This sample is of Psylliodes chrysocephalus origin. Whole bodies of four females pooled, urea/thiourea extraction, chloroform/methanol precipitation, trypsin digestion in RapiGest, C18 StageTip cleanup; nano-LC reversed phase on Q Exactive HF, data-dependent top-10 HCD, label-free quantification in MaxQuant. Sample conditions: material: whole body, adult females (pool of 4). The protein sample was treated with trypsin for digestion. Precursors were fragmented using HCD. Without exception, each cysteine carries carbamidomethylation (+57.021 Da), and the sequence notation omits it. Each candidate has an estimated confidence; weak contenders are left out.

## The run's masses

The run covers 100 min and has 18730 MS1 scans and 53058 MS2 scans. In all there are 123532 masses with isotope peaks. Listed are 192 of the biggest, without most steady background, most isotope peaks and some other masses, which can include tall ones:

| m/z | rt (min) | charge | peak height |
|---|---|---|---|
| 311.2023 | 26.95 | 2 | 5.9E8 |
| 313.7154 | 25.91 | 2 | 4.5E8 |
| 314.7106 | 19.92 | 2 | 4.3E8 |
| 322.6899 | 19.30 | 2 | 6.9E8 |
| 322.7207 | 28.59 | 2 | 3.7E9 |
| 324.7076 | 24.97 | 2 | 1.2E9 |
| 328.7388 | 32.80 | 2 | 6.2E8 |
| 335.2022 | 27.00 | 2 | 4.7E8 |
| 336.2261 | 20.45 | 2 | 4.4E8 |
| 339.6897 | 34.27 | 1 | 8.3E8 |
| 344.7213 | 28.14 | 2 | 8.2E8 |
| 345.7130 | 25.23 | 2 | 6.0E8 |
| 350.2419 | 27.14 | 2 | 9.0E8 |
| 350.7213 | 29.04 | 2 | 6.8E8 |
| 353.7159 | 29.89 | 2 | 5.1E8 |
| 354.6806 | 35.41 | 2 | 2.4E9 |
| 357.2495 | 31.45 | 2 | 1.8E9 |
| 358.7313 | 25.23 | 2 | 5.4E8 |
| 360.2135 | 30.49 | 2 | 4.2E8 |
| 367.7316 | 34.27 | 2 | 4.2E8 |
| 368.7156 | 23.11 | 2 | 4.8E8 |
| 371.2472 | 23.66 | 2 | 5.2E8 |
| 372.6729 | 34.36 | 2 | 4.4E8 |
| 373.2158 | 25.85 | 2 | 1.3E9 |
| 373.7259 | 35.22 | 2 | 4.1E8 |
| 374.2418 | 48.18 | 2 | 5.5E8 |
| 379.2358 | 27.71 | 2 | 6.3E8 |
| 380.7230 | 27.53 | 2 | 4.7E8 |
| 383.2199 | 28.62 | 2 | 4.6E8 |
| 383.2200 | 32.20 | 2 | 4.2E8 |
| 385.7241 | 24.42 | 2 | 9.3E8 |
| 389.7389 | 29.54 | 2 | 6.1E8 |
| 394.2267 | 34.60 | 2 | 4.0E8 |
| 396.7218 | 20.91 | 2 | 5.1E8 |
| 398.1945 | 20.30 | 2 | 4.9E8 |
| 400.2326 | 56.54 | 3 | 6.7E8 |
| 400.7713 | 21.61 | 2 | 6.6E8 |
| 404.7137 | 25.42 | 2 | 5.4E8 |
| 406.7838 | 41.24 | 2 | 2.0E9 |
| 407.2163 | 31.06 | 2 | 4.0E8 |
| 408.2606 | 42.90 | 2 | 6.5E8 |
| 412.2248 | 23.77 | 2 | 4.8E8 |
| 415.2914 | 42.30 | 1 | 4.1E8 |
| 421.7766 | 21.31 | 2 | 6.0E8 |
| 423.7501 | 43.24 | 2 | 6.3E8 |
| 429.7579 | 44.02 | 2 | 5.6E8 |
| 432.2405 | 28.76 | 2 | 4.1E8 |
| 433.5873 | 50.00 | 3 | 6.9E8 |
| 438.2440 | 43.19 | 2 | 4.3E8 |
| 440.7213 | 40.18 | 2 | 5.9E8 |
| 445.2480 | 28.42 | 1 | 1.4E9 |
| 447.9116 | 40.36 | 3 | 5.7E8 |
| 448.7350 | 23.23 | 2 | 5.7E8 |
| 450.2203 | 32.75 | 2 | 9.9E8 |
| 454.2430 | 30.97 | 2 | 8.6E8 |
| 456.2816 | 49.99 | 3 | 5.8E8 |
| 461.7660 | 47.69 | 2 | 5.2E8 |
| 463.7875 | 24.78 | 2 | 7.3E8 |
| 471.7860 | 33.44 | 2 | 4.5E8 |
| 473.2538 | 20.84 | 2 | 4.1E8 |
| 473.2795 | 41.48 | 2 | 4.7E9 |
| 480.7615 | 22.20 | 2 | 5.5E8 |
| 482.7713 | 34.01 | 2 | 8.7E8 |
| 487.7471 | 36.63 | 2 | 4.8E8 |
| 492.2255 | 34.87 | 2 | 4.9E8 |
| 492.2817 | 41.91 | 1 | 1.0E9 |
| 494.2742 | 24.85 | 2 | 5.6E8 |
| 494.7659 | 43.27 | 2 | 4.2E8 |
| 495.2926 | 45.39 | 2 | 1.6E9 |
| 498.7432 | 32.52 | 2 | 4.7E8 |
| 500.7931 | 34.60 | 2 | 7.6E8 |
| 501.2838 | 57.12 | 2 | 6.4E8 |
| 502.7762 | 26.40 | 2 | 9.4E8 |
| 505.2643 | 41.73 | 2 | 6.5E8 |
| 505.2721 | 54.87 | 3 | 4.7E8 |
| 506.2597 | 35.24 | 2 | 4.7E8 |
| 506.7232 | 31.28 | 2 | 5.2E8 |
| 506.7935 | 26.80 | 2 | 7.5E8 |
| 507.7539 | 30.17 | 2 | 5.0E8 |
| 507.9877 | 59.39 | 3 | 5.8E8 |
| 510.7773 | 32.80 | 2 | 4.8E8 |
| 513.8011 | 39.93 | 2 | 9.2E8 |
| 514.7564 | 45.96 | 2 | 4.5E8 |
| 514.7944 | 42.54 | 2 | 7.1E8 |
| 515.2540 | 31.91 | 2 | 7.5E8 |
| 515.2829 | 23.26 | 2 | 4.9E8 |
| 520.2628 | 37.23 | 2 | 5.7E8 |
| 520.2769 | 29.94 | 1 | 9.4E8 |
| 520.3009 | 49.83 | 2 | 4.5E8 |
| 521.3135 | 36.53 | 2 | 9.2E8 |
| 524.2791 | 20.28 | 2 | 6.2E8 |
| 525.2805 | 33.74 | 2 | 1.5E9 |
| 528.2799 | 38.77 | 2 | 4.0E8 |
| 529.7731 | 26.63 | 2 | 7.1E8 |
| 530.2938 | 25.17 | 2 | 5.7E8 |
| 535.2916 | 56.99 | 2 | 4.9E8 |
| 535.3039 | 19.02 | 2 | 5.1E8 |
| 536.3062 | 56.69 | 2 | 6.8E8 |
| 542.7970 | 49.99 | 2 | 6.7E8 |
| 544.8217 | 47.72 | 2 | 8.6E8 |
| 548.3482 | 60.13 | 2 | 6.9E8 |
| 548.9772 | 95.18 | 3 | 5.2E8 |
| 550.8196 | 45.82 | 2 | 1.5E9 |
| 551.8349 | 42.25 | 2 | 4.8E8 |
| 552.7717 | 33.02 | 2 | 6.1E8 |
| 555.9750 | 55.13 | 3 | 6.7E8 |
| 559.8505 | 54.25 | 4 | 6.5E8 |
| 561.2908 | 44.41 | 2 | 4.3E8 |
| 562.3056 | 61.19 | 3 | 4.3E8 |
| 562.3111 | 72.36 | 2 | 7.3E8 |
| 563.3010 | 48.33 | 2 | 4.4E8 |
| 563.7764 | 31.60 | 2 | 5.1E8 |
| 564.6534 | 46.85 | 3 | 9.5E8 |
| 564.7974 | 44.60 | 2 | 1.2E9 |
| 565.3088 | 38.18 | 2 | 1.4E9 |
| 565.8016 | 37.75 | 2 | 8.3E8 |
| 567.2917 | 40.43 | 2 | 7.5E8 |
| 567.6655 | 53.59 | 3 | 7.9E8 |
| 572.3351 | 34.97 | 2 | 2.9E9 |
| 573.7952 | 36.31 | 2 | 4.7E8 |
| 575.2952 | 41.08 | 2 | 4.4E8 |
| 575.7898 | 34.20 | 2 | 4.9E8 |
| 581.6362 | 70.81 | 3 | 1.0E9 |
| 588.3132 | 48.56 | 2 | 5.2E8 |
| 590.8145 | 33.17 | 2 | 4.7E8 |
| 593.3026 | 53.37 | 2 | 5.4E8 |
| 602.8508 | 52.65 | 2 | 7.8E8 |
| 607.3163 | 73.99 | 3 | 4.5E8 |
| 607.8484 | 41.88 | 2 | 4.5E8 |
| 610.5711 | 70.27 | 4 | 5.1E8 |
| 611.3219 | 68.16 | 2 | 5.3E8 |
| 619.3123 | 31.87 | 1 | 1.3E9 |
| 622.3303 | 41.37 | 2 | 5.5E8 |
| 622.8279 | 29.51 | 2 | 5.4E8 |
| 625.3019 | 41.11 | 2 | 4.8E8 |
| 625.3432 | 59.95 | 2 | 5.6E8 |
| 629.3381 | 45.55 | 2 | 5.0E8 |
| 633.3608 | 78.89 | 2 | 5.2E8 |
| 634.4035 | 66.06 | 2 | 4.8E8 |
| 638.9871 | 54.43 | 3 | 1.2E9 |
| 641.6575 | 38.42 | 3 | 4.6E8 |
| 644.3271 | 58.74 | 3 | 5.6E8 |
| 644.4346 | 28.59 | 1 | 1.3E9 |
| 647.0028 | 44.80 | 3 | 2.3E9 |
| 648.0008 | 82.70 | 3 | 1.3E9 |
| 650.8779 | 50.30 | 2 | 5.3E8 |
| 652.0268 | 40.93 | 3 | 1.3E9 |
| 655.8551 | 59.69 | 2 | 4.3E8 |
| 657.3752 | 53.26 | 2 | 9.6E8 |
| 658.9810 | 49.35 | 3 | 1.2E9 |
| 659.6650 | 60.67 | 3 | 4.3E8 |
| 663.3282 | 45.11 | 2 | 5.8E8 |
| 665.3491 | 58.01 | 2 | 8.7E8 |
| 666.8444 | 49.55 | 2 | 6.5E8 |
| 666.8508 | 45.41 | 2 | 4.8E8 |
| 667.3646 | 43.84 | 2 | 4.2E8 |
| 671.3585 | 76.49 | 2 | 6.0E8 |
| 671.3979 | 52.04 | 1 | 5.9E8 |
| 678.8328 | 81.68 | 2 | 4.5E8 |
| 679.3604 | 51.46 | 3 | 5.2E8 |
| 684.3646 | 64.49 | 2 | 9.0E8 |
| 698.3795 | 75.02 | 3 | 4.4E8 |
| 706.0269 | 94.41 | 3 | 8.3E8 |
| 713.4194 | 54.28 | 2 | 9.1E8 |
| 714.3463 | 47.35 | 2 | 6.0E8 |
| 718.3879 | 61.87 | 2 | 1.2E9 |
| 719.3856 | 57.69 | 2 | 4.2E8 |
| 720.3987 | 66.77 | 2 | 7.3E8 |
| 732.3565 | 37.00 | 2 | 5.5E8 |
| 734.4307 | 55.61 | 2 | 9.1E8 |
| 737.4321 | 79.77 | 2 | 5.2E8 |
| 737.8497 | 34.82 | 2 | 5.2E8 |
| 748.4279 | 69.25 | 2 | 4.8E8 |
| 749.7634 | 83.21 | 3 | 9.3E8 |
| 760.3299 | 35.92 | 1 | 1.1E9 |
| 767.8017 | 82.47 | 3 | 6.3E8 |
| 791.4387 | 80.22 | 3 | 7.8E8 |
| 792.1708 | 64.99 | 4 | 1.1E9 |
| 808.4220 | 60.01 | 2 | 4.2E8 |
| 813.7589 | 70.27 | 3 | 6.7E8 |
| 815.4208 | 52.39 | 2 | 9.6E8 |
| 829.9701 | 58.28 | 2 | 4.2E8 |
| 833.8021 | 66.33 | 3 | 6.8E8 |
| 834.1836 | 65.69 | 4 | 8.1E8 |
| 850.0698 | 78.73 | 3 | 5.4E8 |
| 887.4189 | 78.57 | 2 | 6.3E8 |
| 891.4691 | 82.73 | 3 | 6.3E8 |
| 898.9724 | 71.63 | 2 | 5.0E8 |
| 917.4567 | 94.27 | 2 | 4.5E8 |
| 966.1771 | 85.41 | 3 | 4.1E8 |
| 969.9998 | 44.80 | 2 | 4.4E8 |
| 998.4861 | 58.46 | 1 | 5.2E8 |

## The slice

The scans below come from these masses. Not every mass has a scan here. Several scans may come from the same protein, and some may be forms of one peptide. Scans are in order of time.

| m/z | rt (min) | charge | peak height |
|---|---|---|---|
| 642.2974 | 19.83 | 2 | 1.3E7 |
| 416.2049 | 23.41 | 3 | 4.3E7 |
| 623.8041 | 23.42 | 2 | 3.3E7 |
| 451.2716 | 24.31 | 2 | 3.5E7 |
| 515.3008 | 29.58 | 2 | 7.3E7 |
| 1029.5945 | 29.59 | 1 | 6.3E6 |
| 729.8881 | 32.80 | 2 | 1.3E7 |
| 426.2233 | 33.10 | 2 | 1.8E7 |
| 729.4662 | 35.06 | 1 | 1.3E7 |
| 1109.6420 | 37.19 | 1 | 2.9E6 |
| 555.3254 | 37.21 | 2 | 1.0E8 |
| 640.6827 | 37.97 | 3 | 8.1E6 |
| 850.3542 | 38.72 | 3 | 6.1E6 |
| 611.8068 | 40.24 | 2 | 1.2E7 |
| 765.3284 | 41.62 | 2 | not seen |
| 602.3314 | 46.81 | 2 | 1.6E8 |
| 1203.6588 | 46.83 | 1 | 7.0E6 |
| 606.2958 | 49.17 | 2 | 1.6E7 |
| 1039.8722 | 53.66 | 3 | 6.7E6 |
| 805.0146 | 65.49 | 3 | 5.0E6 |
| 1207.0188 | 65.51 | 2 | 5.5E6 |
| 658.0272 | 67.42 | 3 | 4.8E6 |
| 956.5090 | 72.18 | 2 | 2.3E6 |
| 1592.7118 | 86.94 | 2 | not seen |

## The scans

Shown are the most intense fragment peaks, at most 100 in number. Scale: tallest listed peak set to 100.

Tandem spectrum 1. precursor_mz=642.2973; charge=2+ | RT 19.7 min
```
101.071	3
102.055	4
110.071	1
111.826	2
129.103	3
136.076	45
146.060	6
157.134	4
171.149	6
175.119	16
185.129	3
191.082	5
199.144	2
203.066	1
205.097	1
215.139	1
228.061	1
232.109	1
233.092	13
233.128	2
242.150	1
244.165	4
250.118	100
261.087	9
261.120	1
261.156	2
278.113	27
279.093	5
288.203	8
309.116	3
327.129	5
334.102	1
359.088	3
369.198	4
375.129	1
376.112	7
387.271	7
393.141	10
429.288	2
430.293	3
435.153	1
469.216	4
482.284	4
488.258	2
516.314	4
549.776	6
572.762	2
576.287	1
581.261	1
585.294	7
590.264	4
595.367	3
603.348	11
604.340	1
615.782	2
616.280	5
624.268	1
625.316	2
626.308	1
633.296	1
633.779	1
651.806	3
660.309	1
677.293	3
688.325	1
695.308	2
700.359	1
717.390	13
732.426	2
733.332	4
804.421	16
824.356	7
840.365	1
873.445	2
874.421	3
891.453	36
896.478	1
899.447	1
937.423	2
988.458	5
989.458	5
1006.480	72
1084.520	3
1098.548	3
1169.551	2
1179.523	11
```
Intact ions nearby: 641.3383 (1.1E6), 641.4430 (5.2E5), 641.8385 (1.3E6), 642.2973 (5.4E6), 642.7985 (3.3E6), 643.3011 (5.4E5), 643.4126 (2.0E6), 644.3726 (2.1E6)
Interpretation: NYDSSNSEVLR
P(correct): 99%
Also possible: n/a
Protein: PDZ and LIM domain protein Zasp (PSYICH_LOCUS8488, A0A9P0CZ39)
What each peak is: 102.055 = imm E | 136.076 = imm Y | 175.119 = y(1) | 203.066 = DS internal | 250.118 = a(2) | 261.087 = b(2)-NH3 | 278.113 = b(2) | 288.203 = y(2) | 375.129 = b(3)-H2O | 376.112 = b(3)-NH3 | 387.271 = y(3) | 393.141 = b(3) | 516.314 = y(4) | 603.348 = y(5) | 633.296 = prec-H2O++ | 633.779 = prec-NH3++ | 700.359 = y(6)-NH3 | 717.390 = y(6) | 804.421 = y(7) | 873.445 = y(8)-H2O | 874.421 = y(8)-NH3 | 891.453 = y(8) | 989.458 = y(9)-NH3 | 1006.480 = y(9) | 1169.551 = y(10)

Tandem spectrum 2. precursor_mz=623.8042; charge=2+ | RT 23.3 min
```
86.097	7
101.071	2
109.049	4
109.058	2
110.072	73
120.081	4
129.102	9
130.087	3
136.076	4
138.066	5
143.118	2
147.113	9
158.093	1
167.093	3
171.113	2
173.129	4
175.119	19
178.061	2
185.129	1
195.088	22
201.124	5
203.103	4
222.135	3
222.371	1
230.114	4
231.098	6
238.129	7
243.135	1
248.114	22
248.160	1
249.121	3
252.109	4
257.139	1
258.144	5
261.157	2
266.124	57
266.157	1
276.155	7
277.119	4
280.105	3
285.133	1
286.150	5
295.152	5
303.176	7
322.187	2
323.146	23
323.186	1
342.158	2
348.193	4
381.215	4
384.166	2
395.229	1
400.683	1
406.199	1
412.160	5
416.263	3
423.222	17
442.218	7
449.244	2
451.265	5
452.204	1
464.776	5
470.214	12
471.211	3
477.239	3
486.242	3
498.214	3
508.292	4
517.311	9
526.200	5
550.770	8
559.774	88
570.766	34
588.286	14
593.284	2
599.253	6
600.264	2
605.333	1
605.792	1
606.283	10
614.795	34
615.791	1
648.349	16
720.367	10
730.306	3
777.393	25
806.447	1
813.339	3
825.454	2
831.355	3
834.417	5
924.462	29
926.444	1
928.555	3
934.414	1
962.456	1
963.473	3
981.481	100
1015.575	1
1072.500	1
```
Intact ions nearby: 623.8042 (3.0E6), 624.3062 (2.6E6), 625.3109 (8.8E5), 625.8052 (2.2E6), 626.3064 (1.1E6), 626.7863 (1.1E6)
Interpretation: AGHGFEMTIQR
P(correct): 99%
Also possible: n/a
Protein: PDZ and LIM domain protein Zasp (PSYICH_LOCUS8488, A0A9P0CZ39)
What each peak is: 86.097 = imm L/I | 101.071 = a(2) | 110.072 = imm H | 120.081 = imm F | 158.093 = y(1)-NH3 | 167.093 = GH-CO internal | 175.119 = y(1) | 195.088 = GH internal | 238.129 = a(3) | 248.114 = b(3)-H2O | 249.121 = FE-CO internal | 252.109 = GHG internal | 266.124 = b(3) | 277.119 = FE internal | 286.150 = y(2)-NH3 | 295.152 = a(4) | 303.176 = y(2) | 323.146 = b(4) | 342.158 = HGF internal | 416.263 = y(3) | 442.218 = a(5) | 452.204 = b(5)-H2O | 470.214 = b(5) | 517.311 = y(4) | 550.770 = y(9)-H2O++ | 559.774 = y(9)++ | 588.286 = y(10)++ | 599.253 = b(6) | 614.795 = prec-H2O++ | 648.349 = y(5) | 730.306 = b(7) | 777.393 = y(6) | 813.339 = b(8)-H2O | 831.355 = b(8) | 924.462 = y(7) | 963.473 = y(8)-H2O | 981.481 = y(8) | 1072.500 = b(10)

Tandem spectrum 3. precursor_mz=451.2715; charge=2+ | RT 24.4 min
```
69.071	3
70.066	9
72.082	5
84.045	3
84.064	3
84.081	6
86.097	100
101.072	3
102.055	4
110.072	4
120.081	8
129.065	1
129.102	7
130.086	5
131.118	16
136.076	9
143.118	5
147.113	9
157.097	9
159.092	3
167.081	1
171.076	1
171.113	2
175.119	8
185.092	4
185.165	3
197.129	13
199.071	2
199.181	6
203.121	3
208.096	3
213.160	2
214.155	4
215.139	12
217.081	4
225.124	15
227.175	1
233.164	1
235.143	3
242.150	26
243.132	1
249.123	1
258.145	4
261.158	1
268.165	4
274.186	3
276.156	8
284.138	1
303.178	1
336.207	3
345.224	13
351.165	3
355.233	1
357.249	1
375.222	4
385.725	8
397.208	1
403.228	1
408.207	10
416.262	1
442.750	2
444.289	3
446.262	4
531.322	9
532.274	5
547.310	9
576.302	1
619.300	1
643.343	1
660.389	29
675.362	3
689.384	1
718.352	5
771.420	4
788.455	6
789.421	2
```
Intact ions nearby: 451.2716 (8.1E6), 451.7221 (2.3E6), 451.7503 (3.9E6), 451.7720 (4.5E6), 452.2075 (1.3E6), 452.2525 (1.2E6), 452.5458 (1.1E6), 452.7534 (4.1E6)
Interpretation: LQITELGK
P(correct): 80%
Also possible: n/a
Protein: HAT C-terminal dimerisation domain-containing protein (PSYICH_LOCUS15629, A0A9P0D7U7), if the peptide is right
What each peak is: 84.045 = imm E-H2O | 84.081 = imm K-NH3 | 86.097 = imm L/I | 101.072 = imm Q | 102.055 = imm E | 129.102 = y(1)-H2O | 130.086 = y(1)-NH3 | 143.118 = LG-CO internal | 147.113 = y(1) | 171.113 = LG internal | 197.129 = IT-H2O internal | 214.155 = a(2) | 215.139 = IT internal | 225.124 = b(2)-NH3 | 242.150 = b(2) | 243.132 = EL internal | 355.233 = b(3) | 385.725 = y(7)-H2O++ | 442.750 = prec-NH3++ | 446.262 = y(4) | 547.310 = y(5) | 660.389 = y(6) | 771.420 = y(7)-NH3 | 788.455 = y(7)

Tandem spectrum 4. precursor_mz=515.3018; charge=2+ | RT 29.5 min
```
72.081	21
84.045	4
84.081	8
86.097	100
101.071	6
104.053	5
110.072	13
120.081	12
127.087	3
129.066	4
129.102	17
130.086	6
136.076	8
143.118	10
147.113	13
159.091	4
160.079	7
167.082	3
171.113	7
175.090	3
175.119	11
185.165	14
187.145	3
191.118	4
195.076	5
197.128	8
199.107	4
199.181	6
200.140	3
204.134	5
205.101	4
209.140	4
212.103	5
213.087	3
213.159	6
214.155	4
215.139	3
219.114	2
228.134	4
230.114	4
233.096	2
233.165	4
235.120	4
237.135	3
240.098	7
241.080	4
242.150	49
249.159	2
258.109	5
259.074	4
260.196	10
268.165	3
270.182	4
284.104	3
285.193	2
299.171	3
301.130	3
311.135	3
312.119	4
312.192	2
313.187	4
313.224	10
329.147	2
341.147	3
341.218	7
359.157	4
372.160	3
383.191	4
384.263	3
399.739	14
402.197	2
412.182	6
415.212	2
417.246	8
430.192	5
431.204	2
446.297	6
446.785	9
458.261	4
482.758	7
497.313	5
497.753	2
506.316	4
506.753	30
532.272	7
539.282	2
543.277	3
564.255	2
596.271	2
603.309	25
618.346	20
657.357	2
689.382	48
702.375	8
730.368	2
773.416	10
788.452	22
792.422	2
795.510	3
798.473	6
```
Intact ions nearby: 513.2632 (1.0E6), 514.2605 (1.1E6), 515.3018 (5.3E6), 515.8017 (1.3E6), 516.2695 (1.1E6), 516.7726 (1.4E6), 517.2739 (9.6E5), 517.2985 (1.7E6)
Interpretation: AGLVAGDSVIK
P(correct): 99%
Also possible: n/a
Protein: PDZ and LIM domain protein Zasp (PSYICH_LOCUS8488, A0A9P0CZ39)
What each peak is: 72.081 = imm V | 84.081 = imm K-NH3 | 86.097 = imm L/I | 101.071 = a(2) | 129.066 = b(2) | 129.102 = y(1)-H2O | 130.086 = y(1)-NH3 | 143.118 = GL-CO internal | 147.113 = y(1) | 171.113 = GL internal | 185.165 = LV-CO internal | 213.159 = LV internal | 214.155 = a(3) | 228.134 = VAG internal | 242.150 = b(3) | 260.196 = y(2) | 270.182 = GLV internal | 313.224 = a(4) | 341.218 = b(4) | 359.157 = GDSV internal | 446.297 = y(4) | 618.346 = y(6) | 689.382 = y(7) | 788.452 = y(8)

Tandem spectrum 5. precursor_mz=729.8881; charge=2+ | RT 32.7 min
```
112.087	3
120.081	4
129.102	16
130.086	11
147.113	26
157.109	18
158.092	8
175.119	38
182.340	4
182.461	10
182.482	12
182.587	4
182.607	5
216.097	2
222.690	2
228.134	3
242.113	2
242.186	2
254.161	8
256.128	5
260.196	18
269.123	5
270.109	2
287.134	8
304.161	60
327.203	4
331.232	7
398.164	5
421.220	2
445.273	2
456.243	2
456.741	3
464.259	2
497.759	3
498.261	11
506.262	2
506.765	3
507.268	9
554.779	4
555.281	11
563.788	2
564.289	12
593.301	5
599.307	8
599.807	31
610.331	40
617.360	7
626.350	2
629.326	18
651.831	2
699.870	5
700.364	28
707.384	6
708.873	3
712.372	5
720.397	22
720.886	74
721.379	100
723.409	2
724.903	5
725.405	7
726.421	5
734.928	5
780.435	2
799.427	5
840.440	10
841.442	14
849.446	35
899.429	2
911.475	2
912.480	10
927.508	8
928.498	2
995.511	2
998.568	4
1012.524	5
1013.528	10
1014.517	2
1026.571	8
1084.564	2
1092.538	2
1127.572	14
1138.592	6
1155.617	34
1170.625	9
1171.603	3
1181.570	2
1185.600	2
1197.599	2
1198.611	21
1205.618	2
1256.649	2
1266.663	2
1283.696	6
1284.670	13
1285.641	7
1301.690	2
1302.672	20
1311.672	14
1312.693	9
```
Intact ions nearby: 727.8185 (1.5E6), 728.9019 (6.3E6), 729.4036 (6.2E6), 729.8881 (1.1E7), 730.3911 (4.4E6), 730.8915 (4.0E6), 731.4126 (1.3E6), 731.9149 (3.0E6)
Interpretation: RPLQDIGFVEER
P(correct): 99%
Also possible: n/a
Protein: PDZ and LIM domain protein Zasp (PSYICH_LOCUS8488, A0A9P0CZ39)
What each peak is: 112.087 = imm R-NH3 | 120.081 = imm F | 157.109 = y(1)-H2O | 158.092 = y(1)-NH3 | 175.119 = y(1) | 254.161 = b(2) | 287.134 = y(2)-NH3 | 304.161 = y(2) | 464.259 = b(8)++ | 593.301 = b(5)-NH3 | 610.331 = b(5) | 651.831 = y(11)++ | 720.886 = prec-H2O++ | 721.379 = prec-NH3++ | 723.409 = b(6) | 780.435 = b(7) | 849.446 = y(7) | 927.508 = b(8) | 1026.571 = b(9) | 1092.538 = y(9) | 1138.592 = b(10)-NH3 | 1155.617 = b(10) | 1205.618 = y(10) | 1266.663 = b(11)-H2O | 1284.670 = b(11) | 1285.641 = y(11)-NH3 | 1302.672 = y(11)
Further peaks fit a co-eluting peptide: RPQMLVDATNALK (2+, m/z 728.90): 147.113 = y(1) | 260.196 = y(2) | 331.232 = y(3) | 445.273 = y(4) | 617.360 = y(6) | 840.440 = b(7) | 911.475 = b(8) | 1012.524 = b(9) | 1197.599 = b(11)

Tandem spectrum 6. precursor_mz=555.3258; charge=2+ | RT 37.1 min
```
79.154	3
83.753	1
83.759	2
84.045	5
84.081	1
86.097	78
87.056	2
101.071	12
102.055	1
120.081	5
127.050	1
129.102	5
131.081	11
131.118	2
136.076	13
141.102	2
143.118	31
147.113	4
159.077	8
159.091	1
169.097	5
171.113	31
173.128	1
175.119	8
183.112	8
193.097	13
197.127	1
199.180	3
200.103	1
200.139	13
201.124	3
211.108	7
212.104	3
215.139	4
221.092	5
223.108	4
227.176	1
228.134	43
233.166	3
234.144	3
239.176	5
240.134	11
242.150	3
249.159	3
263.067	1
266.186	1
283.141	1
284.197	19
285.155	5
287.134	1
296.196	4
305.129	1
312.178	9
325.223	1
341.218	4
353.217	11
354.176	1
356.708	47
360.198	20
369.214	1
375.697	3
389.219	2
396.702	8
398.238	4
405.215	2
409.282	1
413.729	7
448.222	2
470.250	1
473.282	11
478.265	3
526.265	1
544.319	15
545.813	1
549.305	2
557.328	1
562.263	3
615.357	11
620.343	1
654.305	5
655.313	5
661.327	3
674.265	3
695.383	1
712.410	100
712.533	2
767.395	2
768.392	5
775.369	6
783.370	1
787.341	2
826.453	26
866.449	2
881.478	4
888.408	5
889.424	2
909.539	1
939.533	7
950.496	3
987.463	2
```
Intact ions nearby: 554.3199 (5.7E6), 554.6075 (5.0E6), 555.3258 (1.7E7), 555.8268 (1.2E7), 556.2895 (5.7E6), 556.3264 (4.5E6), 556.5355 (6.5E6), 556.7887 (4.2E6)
Interpretation: GILNPAAIGGAR
P(correct): 99%
Also possible: n/a
Protein: PDZ and LIM domain protein Zasp (PSYICH_LOCUS8488, A0A9P0CZ39)
What each peak is: 86.097 = imm L/I | 87.056 = imm N | 141.102 = PA-CO internal | 143.118 = a(2) | 169.097 = PA internal | 171.113 = b(2) | 175.119 = y(1) | 199.180 = IL-CO internal | 200.139 = LN-CO internal | 212.104 = NP internal | 227.176 = IL internal | 228.134 = LN internal | 240.134 = PAA internal | 242.150 = AIG internal | 266.186 = b(3)-H2O | 283.141 = NPA internal | 284.197 = b(3) | 341.218 = ILN internal | 353.217 = PAAI internal | 354.176 = NPAA internal | 356.708 = y(8)++ | 360.198 = y(4) | 398.238 = b(4) | 405.215 = y(9)-NH3++ | 413.729 = y(9)++ | 473.282 = y(5) | 478.265 = b(5)-NH3 | 544.319 = y(6) | 549.305 = b(6)-NH3 | 615.357 = y(7) | 620.343 = b(7)-NH3 | 695.383 = y(8)-NH3 | 712.410 = y(8) | 826.453 = y(9) | 939.533 = y(10)

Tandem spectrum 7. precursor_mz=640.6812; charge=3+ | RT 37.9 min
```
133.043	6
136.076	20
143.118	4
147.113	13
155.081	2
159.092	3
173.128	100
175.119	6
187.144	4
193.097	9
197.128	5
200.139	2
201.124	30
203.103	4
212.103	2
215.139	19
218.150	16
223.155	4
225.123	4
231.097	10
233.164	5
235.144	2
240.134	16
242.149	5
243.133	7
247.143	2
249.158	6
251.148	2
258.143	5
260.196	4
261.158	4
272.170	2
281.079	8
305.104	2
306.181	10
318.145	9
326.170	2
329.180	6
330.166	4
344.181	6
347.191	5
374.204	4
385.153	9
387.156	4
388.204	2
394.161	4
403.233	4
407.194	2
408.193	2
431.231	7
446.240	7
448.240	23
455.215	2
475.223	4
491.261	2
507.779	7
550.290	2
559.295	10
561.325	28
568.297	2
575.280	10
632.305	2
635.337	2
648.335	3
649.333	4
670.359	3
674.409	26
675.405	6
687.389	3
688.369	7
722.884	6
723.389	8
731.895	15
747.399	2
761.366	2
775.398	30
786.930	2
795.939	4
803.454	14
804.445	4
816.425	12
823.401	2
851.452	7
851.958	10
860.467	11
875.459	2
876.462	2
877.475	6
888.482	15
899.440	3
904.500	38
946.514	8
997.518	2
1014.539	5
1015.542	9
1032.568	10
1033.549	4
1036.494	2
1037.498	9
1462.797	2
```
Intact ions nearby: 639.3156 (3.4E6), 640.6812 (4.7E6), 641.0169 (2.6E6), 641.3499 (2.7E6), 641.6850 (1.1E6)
Interpretation: SIEKPGYIQTEIITEAK
P(correct): 99%
Also possible: n/a
Protein: PDZ and LIM domain protein Zasp (PSYICH_LOCUS8488, A0A9P0CZ39)
What each peak is: 136.076 = imm Y | 147.113 = y(1) | 155.081 = PG internal | 173.128 = a(2) | 187.144 = IT-CO internal | 197.128 = IT-H2O internal | 200.139 = y(2)-H2O | 201.124 = b(2) | 203.103 = TE-CO internal | 215.139 = IT internal | 218.150 = y(2) | 225.123 = IE-H2O internal | 231.097 = TE internal | 240.134 = EK-H2O internal | 242.149 = IQ internal | 243.133 = IE internal | 258.143 = EK internal | 318.145 = PGY internal | 326.170 = TEI-H2O internal | 329.180 = y(3)-H2O | 330.166 = b(3) | 344.181 = TEI internal | 347.191 = y(3) | 388.204 = b(7)++ | 431.231 = PGYI internal | 446.240 = KPGY internal | 448.240 = y(4) | 507.779 = y(9)-H2O++ | 550.290 = b(10)-H2O++ | 559.295 = b(10)++ | 561.325 = y(5) | 674.409 = y(6) | 722.884 = y(13)-H2O++ | 723.389 = y(13)-NH3++ | 731.895 = y(13)++ | 747.399 = a(7) | 775.398 = b(7) | 786.930 = y(14)-H2O++ | 795.939 = y(14)++ | 803.454 = y(7) | 851.452 = y(15)-H2O++ | 851.958 = b(15)++ | 860.467 = y(15)++ | 888.482 = b(8) | 904.500 = y(8) | 1014.539 = y(9)-H2O | 1015.542 = y(9)-NH3 | 1032.568 = y(9) | 1462.797 = y(13)

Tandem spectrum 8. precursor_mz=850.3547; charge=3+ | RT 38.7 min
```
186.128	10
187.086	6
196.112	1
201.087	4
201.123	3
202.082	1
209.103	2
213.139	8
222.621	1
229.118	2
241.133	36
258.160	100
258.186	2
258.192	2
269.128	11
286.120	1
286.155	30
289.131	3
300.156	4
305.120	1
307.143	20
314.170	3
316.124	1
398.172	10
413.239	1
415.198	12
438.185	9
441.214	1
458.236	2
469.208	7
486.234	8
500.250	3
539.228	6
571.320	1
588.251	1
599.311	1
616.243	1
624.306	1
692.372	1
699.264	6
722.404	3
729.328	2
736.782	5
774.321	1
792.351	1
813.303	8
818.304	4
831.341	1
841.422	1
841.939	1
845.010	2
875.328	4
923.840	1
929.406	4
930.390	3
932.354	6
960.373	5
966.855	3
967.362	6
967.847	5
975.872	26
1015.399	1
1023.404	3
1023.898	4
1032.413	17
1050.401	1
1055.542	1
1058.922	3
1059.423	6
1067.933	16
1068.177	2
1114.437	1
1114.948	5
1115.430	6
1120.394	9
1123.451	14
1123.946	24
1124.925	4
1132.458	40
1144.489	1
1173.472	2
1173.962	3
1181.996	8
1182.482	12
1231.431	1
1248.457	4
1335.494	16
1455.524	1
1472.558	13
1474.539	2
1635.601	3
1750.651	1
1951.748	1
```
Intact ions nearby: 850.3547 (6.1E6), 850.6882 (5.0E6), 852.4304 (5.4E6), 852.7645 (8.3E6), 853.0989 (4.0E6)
Interpretation: WVEALSNNYHSQCFNCTMCK
P(correct): 99%
Also possible: n/a
Protein: PDZ and LIM domain protein Zasp (PSYICH_LOCUS8488, A0A9P0CZ39)
What each peak is: 201.087 = EA internal | 201.123 = LS internal | 202.082 = SN internal | 229.118 = VE internal | 258.160 = a(2) | 286.155 = b(2) | 289.131 = y(2)-H2O | 300.156 = VEA internal | 307.143 = y(2) | 314.170 = EAL internal | 316.124 = SNN internal | 413.239 = VEAL internal | 415.198 = b(3) | 438.185 = y(3) | 458.236 = a(4) | 486.234 = b(4) | 539.228 = y(4) | 571.320 = a(5) | 599.311 = b(5) | 699.264 = y(5) | 736.782 = y(11)++ | 813.303 = y(6) | 818.304 = y(12)++ | 875.328 = y(13)++ | 923.840 = y(14)-NH3++ | 932.354 = y(14)++ | 960.373 = y(7) | 966.855 = y(15)-H2O++ | 967.362 = y(15)-NH3++ | 975.872 = y(15)++ | 1023.404 = y(16)-H2O++ | 1023.898 = y(16)-NH3++ | 1032.413 = y(16)++ | 1058.922 = y(17)-H2O++ | 1059.423 = y(17)-NH3++ | 1067.933 = y(17)++ | 1120.394 = y(8) | 1123.451 = y(18)-H2O++ | 1123.946 = y(18)-NH3++ | 1132.458 = y(18)++ | 1173.472 = y(19)-NH3++ | 1181.996 = y(19)++ | 1231.431 = y(9)-NH3 | 1248.457 = y(9) | 1335.494 = y(10) | 1455.524 = y(11)-NH3 | 1472.558 = y(11) | 1635.601 = y(12)

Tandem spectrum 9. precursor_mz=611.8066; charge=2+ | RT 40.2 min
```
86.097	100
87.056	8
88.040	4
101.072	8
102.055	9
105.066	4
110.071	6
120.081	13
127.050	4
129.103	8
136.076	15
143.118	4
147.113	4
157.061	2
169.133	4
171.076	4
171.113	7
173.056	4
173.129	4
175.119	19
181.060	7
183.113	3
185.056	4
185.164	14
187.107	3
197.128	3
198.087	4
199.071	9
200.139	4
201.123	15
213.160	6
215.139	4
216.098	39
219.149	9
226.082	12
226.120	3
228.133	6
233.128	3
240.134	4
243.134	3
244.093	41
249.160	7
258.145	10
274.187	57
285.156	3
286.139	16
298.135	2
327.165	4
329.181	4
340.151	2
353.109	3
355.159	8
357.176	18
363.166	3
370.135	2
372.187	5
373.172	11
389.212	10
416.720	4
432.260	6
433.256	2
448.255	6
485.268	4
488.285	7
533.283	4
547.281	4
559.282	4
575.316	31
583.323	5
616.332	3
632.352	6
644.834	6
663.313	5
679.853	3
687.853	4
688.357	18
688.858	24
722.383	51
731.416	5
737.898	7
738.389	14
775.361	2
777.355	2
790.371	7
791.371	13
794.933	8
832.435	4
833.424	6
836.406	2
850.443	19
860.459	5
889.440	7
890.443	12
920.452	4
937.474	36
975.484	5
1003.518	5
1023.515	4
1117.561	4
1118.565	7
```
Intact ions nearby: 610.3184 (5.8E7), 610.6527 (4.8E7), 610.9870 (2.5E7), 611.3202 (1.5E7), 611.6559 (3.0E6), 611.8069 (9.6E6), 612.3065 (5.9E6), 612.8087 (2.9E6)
Interpretation: GDISQFSVDVR
P(correct): 99%
Also possible: n/a
Protein: PDZ and LIM domain protein Zasp (PSYICH_LOCUS8488, A0A9P0CZ39)
What each peak is: 86.097 = imm L/I | 88.040 = imm D | 101.072 = imm Q | 120.081 = imm F | 173.056 = b(2) | 173.129 = IS-CO internal | 175.119 = y(1) | 183.113 = IS-H2O internal | 187.107 = SV internal | 198.087 = SQ-H2O internal | 201.123 = IS internal | 216.098 = SQ internal | 258.145 = a(3) | 274.187 = y(2) | 286.139 = b(3) | 329.181 = ISQ internal | 355.159 = b(4)-H2O | 363.166 = SQF internal | 372.187 = y(3)-NH3 | 373.172 = b(4) | 389.212 = y(3) | 416.720 = y(7)-H2O++ | 488.285 = y(4) | 575.316 = y(5) | 722.383 = y(6) | 832.435 = y(7)-H2O | 833.424 = y(7)-NH3 | 850.443 = y(7) | 920.452 = y(8)-NH3 | 937.474 = y(8)
Further peaks fit a co-eluting peptide: NELVSGLNLVQDDKER (3+, m/z 610.32): 244.093 = b(2) | 357.176 = b(3) | 432.260 = y(3) | 547.281 = y(4) | 790.371 = y(6) | 889.440 = y(7)

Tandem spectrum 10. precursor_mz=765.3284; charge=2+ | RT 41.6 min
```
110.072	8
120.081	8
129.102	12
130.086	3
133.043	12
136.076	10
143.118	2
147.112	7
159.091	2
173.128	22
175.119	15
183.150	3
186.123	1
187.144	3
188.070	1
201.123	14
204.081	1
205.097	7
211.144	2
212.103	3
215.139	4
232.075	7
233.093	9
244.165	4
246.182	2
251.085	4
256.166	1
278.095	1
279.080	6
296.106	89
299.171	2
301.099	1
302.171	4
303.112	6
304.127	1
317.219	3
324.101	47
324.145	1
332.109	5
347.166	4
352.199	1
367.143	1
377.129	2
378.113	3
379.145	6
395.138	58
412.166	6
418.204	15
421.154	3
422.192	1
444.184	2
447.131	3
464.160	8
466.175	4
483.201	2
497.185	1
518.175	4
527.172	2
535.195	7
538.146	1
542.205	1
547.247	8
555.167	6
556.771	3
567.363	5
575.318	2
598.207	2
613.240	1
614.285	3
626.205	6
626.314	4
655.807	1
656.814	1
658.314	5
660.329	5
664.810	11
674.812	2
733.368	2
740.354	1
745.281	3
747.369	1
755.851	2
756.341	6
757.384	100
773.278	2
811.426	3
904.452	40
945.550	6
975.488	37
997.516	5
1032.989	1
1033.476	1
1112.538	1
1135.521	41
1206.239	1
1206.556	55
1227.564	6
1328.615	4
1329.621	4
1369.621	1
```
Interpretation: CYACAFPIEAGDR
P(correct): 99%
Also possible: n/a
Protein: PDZ and LIM domain protein Zasp (PSYICH_LOCUS8488, A0A9P0CZ39)
What each peak is: 120.081 = imm F | 133.043 = a(1) | 136.076 = imm Y | 175.119 = y(1) | 183.150 = PI-CO internal | 204.081 = AC-CO internal | 211.144 = PI internal | 232.075 = AC internal | 296.106 = a(2) | 303.112 = ACA internal | 324.101 = b(2) | 347.166 = y(3) | 367.143 = a(3) | 377.129 = b(3)-H2O | 379.145 = CAF internal | 395.138 = b(3) | 418.204 = y(4) | 466.175 = YACA internal | 527.172 = a(4) | 547.247 = y(5) | 555.167 = b(4) | 598.207 = a(5) | 626.205 = b(5) | 660.329 = y(6) | 740.354 = y(7)-NH3 | 745.281 = a(6) | 757.384 = y(7) | 773.278 = b(6) | 904.452 = y(8) | 975.488 = y(9) | 1135.521 = y(10) | 1206.556 = y(11) | 1369.621 = y(12)

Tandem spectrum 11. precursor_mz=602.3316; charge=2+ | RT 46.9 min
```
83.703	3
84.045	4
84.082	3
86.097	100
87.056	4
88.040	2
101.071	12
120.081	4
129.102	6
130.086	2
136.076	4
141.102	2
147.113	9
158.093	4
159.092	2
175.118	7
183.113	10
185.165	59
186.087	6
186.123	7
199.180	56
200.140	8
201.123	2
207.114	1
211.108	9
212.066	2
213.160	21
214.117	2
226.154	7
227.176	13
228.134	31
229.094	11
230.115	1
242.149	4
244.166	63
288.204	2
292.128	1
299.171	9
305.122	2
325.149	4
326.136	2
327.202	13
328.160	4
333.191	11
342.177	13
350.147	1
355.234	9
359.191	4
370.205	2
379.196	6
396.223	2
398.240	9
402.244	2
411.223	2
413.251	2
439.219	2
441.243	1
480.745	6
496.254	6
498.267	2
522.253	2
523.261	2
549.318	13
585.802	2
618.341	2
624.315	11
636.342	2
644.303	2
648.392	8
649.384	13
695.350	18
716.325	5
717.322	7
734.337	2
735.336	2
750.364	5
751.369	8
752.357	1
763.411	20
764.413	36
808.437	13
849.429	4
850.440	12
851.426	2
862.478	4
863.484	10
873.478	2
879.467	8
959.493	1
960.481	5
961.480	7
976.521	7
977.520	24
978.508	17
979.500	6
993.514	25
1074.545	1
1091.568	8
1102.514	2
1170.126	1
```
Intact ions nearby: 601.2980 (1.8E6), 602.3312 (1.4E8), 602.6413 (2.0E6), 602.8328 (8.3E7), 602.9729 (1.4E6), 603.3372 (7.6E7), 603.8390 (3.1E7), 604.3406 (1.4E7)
Interpretation: INNVDVFNLR
P(correct): 90%
Also possible: n/a
Protein: PDZ and LIM domain protein Zasp (PSYICH_LOCUS8488, A0A9P0CZ39)
What each peak is: 86.097 = imm L/I | 87.056 = imm N | 88.040 = imm D | 120.081 = imm F | 158.093 = y(1)-NH3 | 175.118 = y(1) | 200.140 = a(2) | 211.108 = b(2)-NH3 | 228.134 = b(2) | 288.204 = y(2) | 325.149 = b(3)-NH3 | 328.160 = NNV internal | 342.177 = b(3) | 402.244 = y(3) | 413.251 = a(4) | 441.243 = b(4) | 549.318 = y(4) | 648.392 = y(5) | 763.411 = y(6) | 862.478 = y(7) | 959.493 = y(8)-NH3 | 976.521 = y(8)
Further peaks fit a co-eluting peptide: LIQVDLYDPK (2+, m/z 602.33): 147.113 = y(1) | 227.176 = b(2) | 244.166 = y(2) | 355.234 = b(3) | 359.191 = y(3) | 522.253 = y(4) | 750.364 = y(6)

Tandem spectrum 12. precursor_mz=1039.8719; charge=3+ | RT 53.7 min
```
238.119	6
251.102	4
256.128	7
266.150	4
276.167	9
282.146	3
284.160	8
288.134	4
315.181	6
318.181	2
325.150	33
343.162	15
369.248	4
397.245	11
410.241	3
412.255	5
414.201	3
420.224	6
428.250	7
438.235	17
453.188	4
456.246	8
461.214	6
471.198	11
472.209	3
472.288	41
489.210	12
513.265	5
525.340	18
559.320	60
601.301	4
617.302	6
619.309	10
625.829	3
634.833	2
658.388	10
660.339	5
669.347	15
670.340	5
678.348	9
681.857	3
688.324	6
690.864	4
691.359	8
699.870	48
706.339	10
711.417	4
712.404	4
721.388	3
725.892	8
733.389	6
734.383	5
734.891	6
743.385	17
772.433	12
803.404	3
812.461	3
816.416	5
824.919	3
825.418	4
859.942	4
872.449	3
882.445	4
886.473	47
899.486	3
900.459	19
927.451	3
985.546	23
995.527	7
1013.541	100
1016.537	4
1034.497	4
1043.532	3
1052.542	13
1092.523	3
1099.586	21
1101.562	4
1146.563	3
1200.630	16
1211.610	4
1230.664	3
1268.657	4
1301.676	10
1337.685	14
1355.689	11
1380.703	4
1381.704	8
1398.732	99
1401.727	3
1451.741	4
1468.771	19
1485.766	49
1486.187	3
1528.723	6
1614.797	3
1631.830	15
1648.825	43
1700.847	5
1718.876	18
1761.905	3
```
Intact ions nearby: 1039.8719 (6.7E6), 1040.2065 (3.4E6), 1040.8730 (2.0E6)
Interpretation: GGSTWKPSVIPTGSIYSPTTNVNNVSPVTR selected as M+1
P(correct): 99%
Also possible: n/a
Protein: PDZ and LIM domain protein Zasp (PSYICH_LOCUS8488, A0A9P0CZ39)
What each peak is: 238.119 = PTG-H2O internal | 251.102 = YS internal | 256.128 = PTG internal | 266.150 = PSV-H2O internal | 276.167 = y(2) | 284.160 = PSV internal | 288.134 = TW internal | 315.181 = WK internal | 343.162 = PTGS internal | 397.245 = PSVI internal | 412.255 = KPSV internal | 414.201 = PTTN internal | 456.246 = PTGSI internal | 461.214 = a(5) | 471.198 = b(5)-H2O | 472.288 = y(4) | 489.210 = b(5) | 513.265 = PTTNV internal | 559.320 = y(5) | 617.302 = b(6) | 619.309 = PTGSIY internal | 625.829 = b(13)-H2O++ | 634.833 = b(13)++ | 658.388 = y(6) | 669.347 = b(14)-H2O++ | 678.348 = b(14)++ | 690.864 = y(13)-H2O++ | 691.359 = y(13)-NH3++ | 699.870 = y(13)++ | 725.892 = b(15)-H2O++ | 734.383 = y(14)-H2O++ | 734.891 = b(15)++ | 743.385 = y(14)++ | 772.433 = y(7) | 816.416 = b(16)++ | 824.919 = y(15)++ | 825.418 = y(15)++ M+1 | 859.942 = b(17)++ | 872.449 = y(16)-H2O++ | 882.445 = b(9)-H2O | 886.473 = y(8) | 900.459 = b(9) | 985.546 = y(9) | 995.527 = b(10)-H2O | 1013.541 = b(10) | 1043.532 = y(20)-H2O++ | 1052.542 = y(20)++ | 1099.586 = y(10) | 1200.630 = y(11) | 1268.657 = b(13) | 1301.676 = y(12) | 1337.685 = b(14)-H2O | 1355.689 = b(14) | 1380.703 = y(13)-H2O | 1381.704 = y(13)-NH3 | 1398.732 = y(13) | 1451.741 = b(15)-NH3 | 1468.771 = b(15) | 1485.766 = y(14) | 1614.797 = b(16)-NH3 | 1631.830 = b(16) | 1648.825 = y(15) | 1700.847 = b(17)-H2O | 1718.876 = b(17) | 1761.905 = y(16)

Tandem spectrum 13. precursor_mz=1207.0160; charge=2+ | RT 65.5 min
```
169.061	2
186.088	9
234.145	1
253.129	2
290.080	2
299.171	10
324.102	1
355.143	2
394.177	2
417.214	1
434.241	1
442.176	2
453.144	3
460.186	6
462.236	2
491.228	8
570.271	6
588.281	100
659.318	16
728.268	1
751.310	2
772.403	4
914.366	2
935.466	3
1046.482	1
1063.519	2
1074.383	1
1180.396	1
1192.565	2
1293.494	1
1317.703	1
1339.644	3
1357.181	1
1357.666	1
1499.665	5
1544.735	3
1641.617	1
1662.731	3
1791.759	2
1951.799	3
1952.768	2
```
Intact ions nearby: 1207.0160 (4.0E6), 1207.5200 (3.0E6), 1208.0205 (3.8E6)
Interpretation: GQLYCEYCFEQYLAPPCSK
P(correct): 99%
Also possible: n/a
Protein: PDZ and LIM domain protein Zasp (PSYICH_LOCUS8488, A0A9P0CZ39)
What each peak is: 169.061 = b(2)-NH3 | 186.088 = b(2) | 234.145 = y(2) | 290.080 = CE internal | 299.171 = b(3) | 324.102 = YC internal | 355.143 = PPC internal | 394.177 = y(3) | 434.241 = a(4) | 442.176 = PPCS internal | 453.144 = YCE internal | 462.236 = b(4) | 491.228 = y(4) | 570.271 = y(5)-H2O | 588.281 = y(5) | 659.318 = y(6) | 751.310 = b(6) | 772.403 = y(7) | 914.366 = b(7) | 935.466 = y(8) | 1063.519 = y(9) | 1192.565 = y(10) | 1339.644 = y(11) | 1499.665 = y(12) | 1662.731 = y(13) | 1791.759 = y(14) | 1951.799 = y(15)

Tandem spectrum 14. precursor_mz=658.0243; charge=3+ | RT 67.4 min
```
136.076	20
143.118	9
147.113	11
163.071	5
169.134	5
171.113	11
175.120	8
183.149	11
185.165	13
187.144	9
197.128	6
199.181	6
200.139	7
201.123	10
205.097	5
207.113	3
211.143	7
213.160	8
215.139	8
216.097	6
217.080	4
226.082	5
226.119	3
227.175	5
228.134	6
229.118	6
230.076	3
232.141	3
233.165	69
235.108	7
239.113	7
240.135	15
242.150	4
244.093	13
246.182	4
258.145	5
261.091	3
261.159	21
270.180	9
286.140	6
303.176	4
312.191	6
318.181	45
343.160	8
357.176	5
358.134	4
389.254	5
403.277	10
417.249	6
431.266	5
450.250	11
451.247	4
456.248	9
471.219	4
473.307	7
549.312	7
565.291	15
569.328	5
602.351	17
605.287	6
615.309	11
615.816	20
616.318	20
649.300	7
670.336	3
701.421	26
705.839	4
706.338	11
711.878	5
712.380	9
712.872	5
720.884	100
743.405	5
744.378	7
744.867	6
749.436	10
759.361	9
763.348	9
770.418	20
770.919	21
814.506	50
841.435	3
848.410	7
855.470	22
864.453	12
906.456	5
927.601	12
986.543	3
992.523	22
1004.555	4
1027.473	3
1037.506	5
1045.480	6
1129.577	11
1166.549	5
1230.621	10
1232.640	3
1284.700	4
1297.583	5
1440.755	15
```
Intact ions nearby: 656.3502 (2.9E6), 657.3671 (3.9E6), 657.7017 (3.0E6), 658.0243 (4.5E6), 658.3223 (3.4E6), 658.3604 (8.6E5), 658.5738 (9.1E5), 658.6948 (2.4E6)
Interpretation: GSLSETIDNQILVENIVK
P(correct): 99%
Also possible: n/a
Protein: PDZ and LIM domain protein Zasp (PSYICH_LOCUS8488, A0A9P0CZ39)
What each peak is: 147.113 = y(1) | 240.135 = b(3)-H2O | 246.182 = y(2) | 258.145 = b(3) | 473.307 = y(4) | 602.351 = y(5) | 670.336 = b(7)-H2O | 701.421 = y(6) | 814.506 = y(7) | 1027.473 = b(10)-H2O | 1045.480 = b(10)

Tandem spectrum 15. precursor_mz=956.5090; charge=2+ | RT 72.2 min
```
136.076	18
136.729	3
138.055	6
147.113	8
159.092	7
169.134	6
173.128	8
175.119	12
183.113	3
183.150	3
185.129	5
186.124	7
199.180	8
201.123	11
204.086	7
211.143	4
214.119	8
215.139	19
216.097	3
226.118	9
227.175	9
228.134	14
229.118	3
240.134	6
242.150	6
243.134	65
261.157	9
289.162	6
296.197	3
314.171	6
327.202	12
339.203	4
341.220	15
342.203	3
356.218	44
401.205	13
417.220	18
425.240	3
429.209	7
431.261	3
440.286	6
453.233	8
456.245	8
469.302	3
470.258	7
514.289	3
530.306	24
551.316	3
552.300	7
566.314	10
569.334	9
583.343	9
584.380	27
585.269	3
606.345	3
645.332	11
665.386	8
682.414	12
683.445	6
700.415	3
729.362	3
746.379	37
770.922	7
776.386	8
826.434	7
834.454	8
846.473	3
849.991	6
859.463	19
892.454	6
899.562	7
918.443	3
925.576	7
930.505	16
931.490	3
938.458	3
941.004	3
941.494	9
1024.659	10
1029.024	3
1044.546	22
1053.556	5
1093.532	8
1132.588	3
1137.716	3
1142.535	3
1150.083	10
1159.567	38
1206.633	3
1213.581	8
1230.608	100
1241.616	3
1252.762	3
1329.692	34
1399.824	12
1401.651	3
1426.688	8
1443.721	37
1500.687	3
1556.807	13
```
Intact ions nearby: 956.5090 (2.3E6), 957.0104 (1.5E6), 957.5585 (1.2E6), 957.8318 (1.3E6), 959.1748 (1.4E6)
Interpretation: LEILNVADNAITDIQNR
P(correct): 99%
Also possible: n/a
Protein: Uncharacterized protein (PSYICH_LOCUS6132, A0A9P0CKI1)
What each peak is: 175.119 = y(1) | 185.129 = AI internal | 186.124 = NV-CO internal | 199.180 = IL-CO internal | 201.123 = DI-CO internal | 214.119 = NV internal | 215.139 = a(2) | 227.175 = IL internal | 228.134 = LN internal | 229.118 = DI internal | 242.150 = IQ internal | 243.134 = b(2) | 289.162 = y(2) | 327.202 = LNV internal | 341.220 = ILN internal | 356.218 = b(3) | 401.205 = AITD internal | 417.220 = y(3) | 440.286 = ILNV internal | 469.302 = b(4) | 470.258 = EILN internal | 530.306 = y(4) | 566.314 = b(5)-NH3 | 583.343 = b(5) | 645.332 = y(5) | 665.386 = b(6)-NH3 | 682.414 = b(6) | 746.379 = y(6) | 826.434 = y(15)-H2O++ | 859.463 = y(7) | 930.505 = y(8) | 1044.546 = y(9) | 1053.556 = b(10) | 1142.535 = y(10)-NH3 | 1159.567 = y(10) | 1213.581 = y(11)-NH3 | 1230.608 = y(11) | 1426.688 = y(13)-NH3 | 1443.721 = y(13) | 1556.807 = y(14)

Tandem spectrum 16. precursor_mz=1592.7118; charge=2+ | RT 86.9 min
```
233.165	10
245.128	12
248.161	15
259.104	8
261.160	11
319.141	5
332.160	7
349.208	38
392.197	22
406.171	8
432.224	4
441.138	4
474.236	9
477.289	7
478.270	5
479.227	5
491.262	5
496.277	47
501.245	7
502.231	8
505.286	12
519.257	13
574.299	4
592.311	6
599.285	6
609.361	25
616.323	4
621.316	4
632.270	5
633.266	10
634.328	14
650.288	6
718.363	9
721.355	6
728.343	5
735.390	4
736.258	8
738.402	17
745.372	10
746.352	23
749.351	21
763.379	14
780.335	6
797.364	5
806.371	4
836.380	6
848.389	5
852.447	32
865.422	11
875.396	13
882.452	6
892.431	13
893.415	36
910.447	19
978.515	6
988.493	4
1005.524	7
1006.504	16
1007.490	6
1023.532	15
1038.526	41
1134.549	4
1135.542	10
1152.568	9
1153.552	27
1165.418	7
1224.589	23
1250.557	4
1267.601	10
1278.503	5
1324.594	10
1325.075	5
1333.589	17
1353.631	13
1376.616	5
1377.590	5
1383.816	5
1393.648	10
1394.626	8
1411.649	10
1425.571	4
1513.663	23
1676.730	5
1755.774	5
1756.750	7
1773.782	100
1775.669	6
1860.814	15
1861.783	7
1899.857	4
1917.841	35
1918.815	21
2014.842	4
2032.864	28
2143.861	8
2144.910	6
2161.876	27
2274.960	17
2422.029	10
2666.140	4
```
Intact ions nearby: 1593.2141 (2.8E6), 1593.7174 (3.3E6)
Interpretation: LFGNSPFFLEDGSPYCEADWNELFTTK
P(correct): 99%
Also possible: n/a
Protein: PDZ and LIM domain protein Zasp (PSYICH_LOCUS8488, A0A9P0CZ39)
What each peak is: 233.165 = a(2) | 245.128 = PF internal | 248.161 = y(2) | 259.104 = GNS internal | 261.160 = b(2) | 319.141 = FGN internal | 332.160 = SPF internal | 349.208 = y(3) | 392.197 = PFF internal | 406.171 = FGNS internal | 432.224 = b(4) | 478.270 = y(4)-H2O | 479.227 = SPFF internal | 491.262 = a(5) | 496.277 = y(4) | 501.245 = b(5)-H2O | 502.231 = b(5)-NH3 | 519.257 = b(5) | 599.285 = b(6)-NH3 | 609.361 = y(5) | 634.328 = PFFLE internal | 736.258 = PYCEAD internal | 738.402 = y(6) | 745.372 = b(7)-H2O | 746.352 = b(7)-NH3 | 749.351 = PFFLED internal | 763.379 = b(7) | 852.447 = y(7) | 882.452 = a(8) | 892.431 = b(8)-H2O | 893.415 = b(8)-NH3 | 910.447 = b(8) | 1005.524 = b(9)-H2O | 1006.504 = b(9)-NH3 | 1023.532 = b(9) | 1038.526 = y(8) | 1135.542 = b(10)-NH3 | 1152.568 = b(10) | 1153.552 = y(9) | 1224.589 = y(10) | 1267.601 = b(11) | 1324.594 = y(22)-H2O++ | 1325.075 = y(22)-NH3++ | 1333.589 = y(22)++ | 1353.631 = y(11) | 1393.648 = b(13)-H2O | 1394.626 = b(13)-NH3 | 1411.649 = b(13) | 1513.663 = y(12) | 1676.730 = y(13) | 1755.774 = y(14)-H2O | 1756.750 = y(14)-NH3 | 1773.782 = y(14) | 1860.814 = y(15) | 1917.841 = y(16) | 2014.842 = b(18)-NH3 | 2032.864 = y(17)

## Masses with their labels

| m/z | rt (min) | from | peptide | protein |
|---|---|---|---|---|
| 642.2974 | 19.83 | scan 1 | NYDSSNSEVLR | PDZ and LIM domain protein Zasp (A0A9P0CZ39) |
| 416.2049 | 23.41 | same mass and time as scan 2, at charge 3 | AGHGFEMTIQR | PDZ and LIM domain protein Zasp (A0A9P0CZ39) |
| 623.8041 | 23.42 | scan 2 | AGHGFEMTIQR | PDZ and LIM domain protein Zasp (A0A9P0CZ39) |
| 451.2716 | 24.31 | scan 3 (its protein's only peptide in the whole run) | LQITELGK (uncertain) | HAT C-terminal dimerisation domain-containing protein (A0A9P0D7U7), if the peptide is right (rests on one peptide) |
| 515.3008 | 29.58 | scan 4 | AGLVAGDSVIK | PDZ and LIM domain protein Zasp (A0A9P0CZ39) |
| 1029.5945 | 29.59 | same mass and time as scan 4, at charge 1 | AGLVAGDSVIK | PDZ and LIM domain protein Zasp (A0A9P0CZ39) |
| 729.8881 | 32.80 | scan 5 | RPLQDIGFVEER | PDZ and LIM domain protein Zasp (A0A9P0CZ39) |
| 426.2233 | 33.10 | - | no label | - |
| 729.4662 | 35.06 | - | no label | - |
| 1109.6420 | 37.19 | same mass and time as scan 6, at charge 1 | GILNPAAIGGAR | PDZ and LIM domain protein Zasp (A0A9P0CZ39) |
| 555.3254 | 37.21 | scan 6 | GILNPAAIGGAR | PDZ and LIM domain protein Zasp (A0A9P0CZ39) |
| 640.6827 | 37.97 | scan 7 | SIEKPGYIQTEIITEAK | PDZ and LIM domain protein Zasp (A0A9P0CZ39) |
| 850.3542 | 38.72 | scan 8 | WVEALSNNYHSQCFNCTMCK | PDZ and LIM domain protein Zasp (A0A9P0CZ39) |
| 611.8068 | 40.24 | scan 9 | GDISQFSVDVR | PDZ and LIM domain protein Zasp (A0A9P0CZ39) |
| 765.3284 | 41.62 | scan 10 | CYACAFPIEAGDR | PDZ and LIM domain protein Zasp (A0A9P0CZ39) |
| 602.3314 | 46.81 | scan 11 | INNVDVFNLR | PDZ and LIM domain protein Zasp (A0A9P0CZ39) |
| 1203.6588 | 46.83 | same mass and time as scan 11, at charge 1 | INNVDVFNLR | PDZ and LIM domain protein Zasp (A0A9P0CZ39) |
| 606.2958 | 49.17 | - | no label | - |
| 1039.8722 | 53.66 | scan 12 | GGSTWKPSVIPTGSIYSPTTNVNNVSPVTR selected as M+1 | PDZ and LIM domain protein Zasp (A0A9P0CZ39) |
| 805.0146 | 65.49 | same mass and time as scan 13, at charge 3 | GQLYCEYCFEQYLAPPCSK | PDZ and LIM domain protein Zasp (A0A9P0CZ39) |
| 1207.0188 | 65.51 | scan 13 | GQLYCEYCFEQYLAPPCSK | PDZ and LIM domain protein Zasp (A0A9P0CZ39) |
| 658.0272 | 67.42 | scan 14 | GSLSETIDNQILVENIVK | PDZ and LIM domain protein Zasp (A0A9P0CZ39) |
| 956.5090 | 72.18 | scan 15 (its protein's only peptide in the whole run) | LEILNVADNAITDIQNR | Uncharacterized protein (A0A9P0CKI1) (rests on one peptide) |
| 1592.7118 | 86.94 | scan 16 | LFGNSPFFLEDGSPYCEADWNELFTTK | PDZ and LIM domain protein Zasp (A0A9P0CZ39) |

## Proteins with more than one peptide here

- Scans 1, 2, 4, 5, 6, 7, 8, 9, 10, 11, 12, 13, 14 and 16: 14 peptides of PDZ and LIM domain protein Zasp (PSYICH_LOCUS8488, A0A9P0CZ39). These scans cover residues 10-30, 41-81, 163-173, 485-502, 808-818, 835-851, 1356-1367, 1404-1434 and 1464-1523 of its 1545 residues.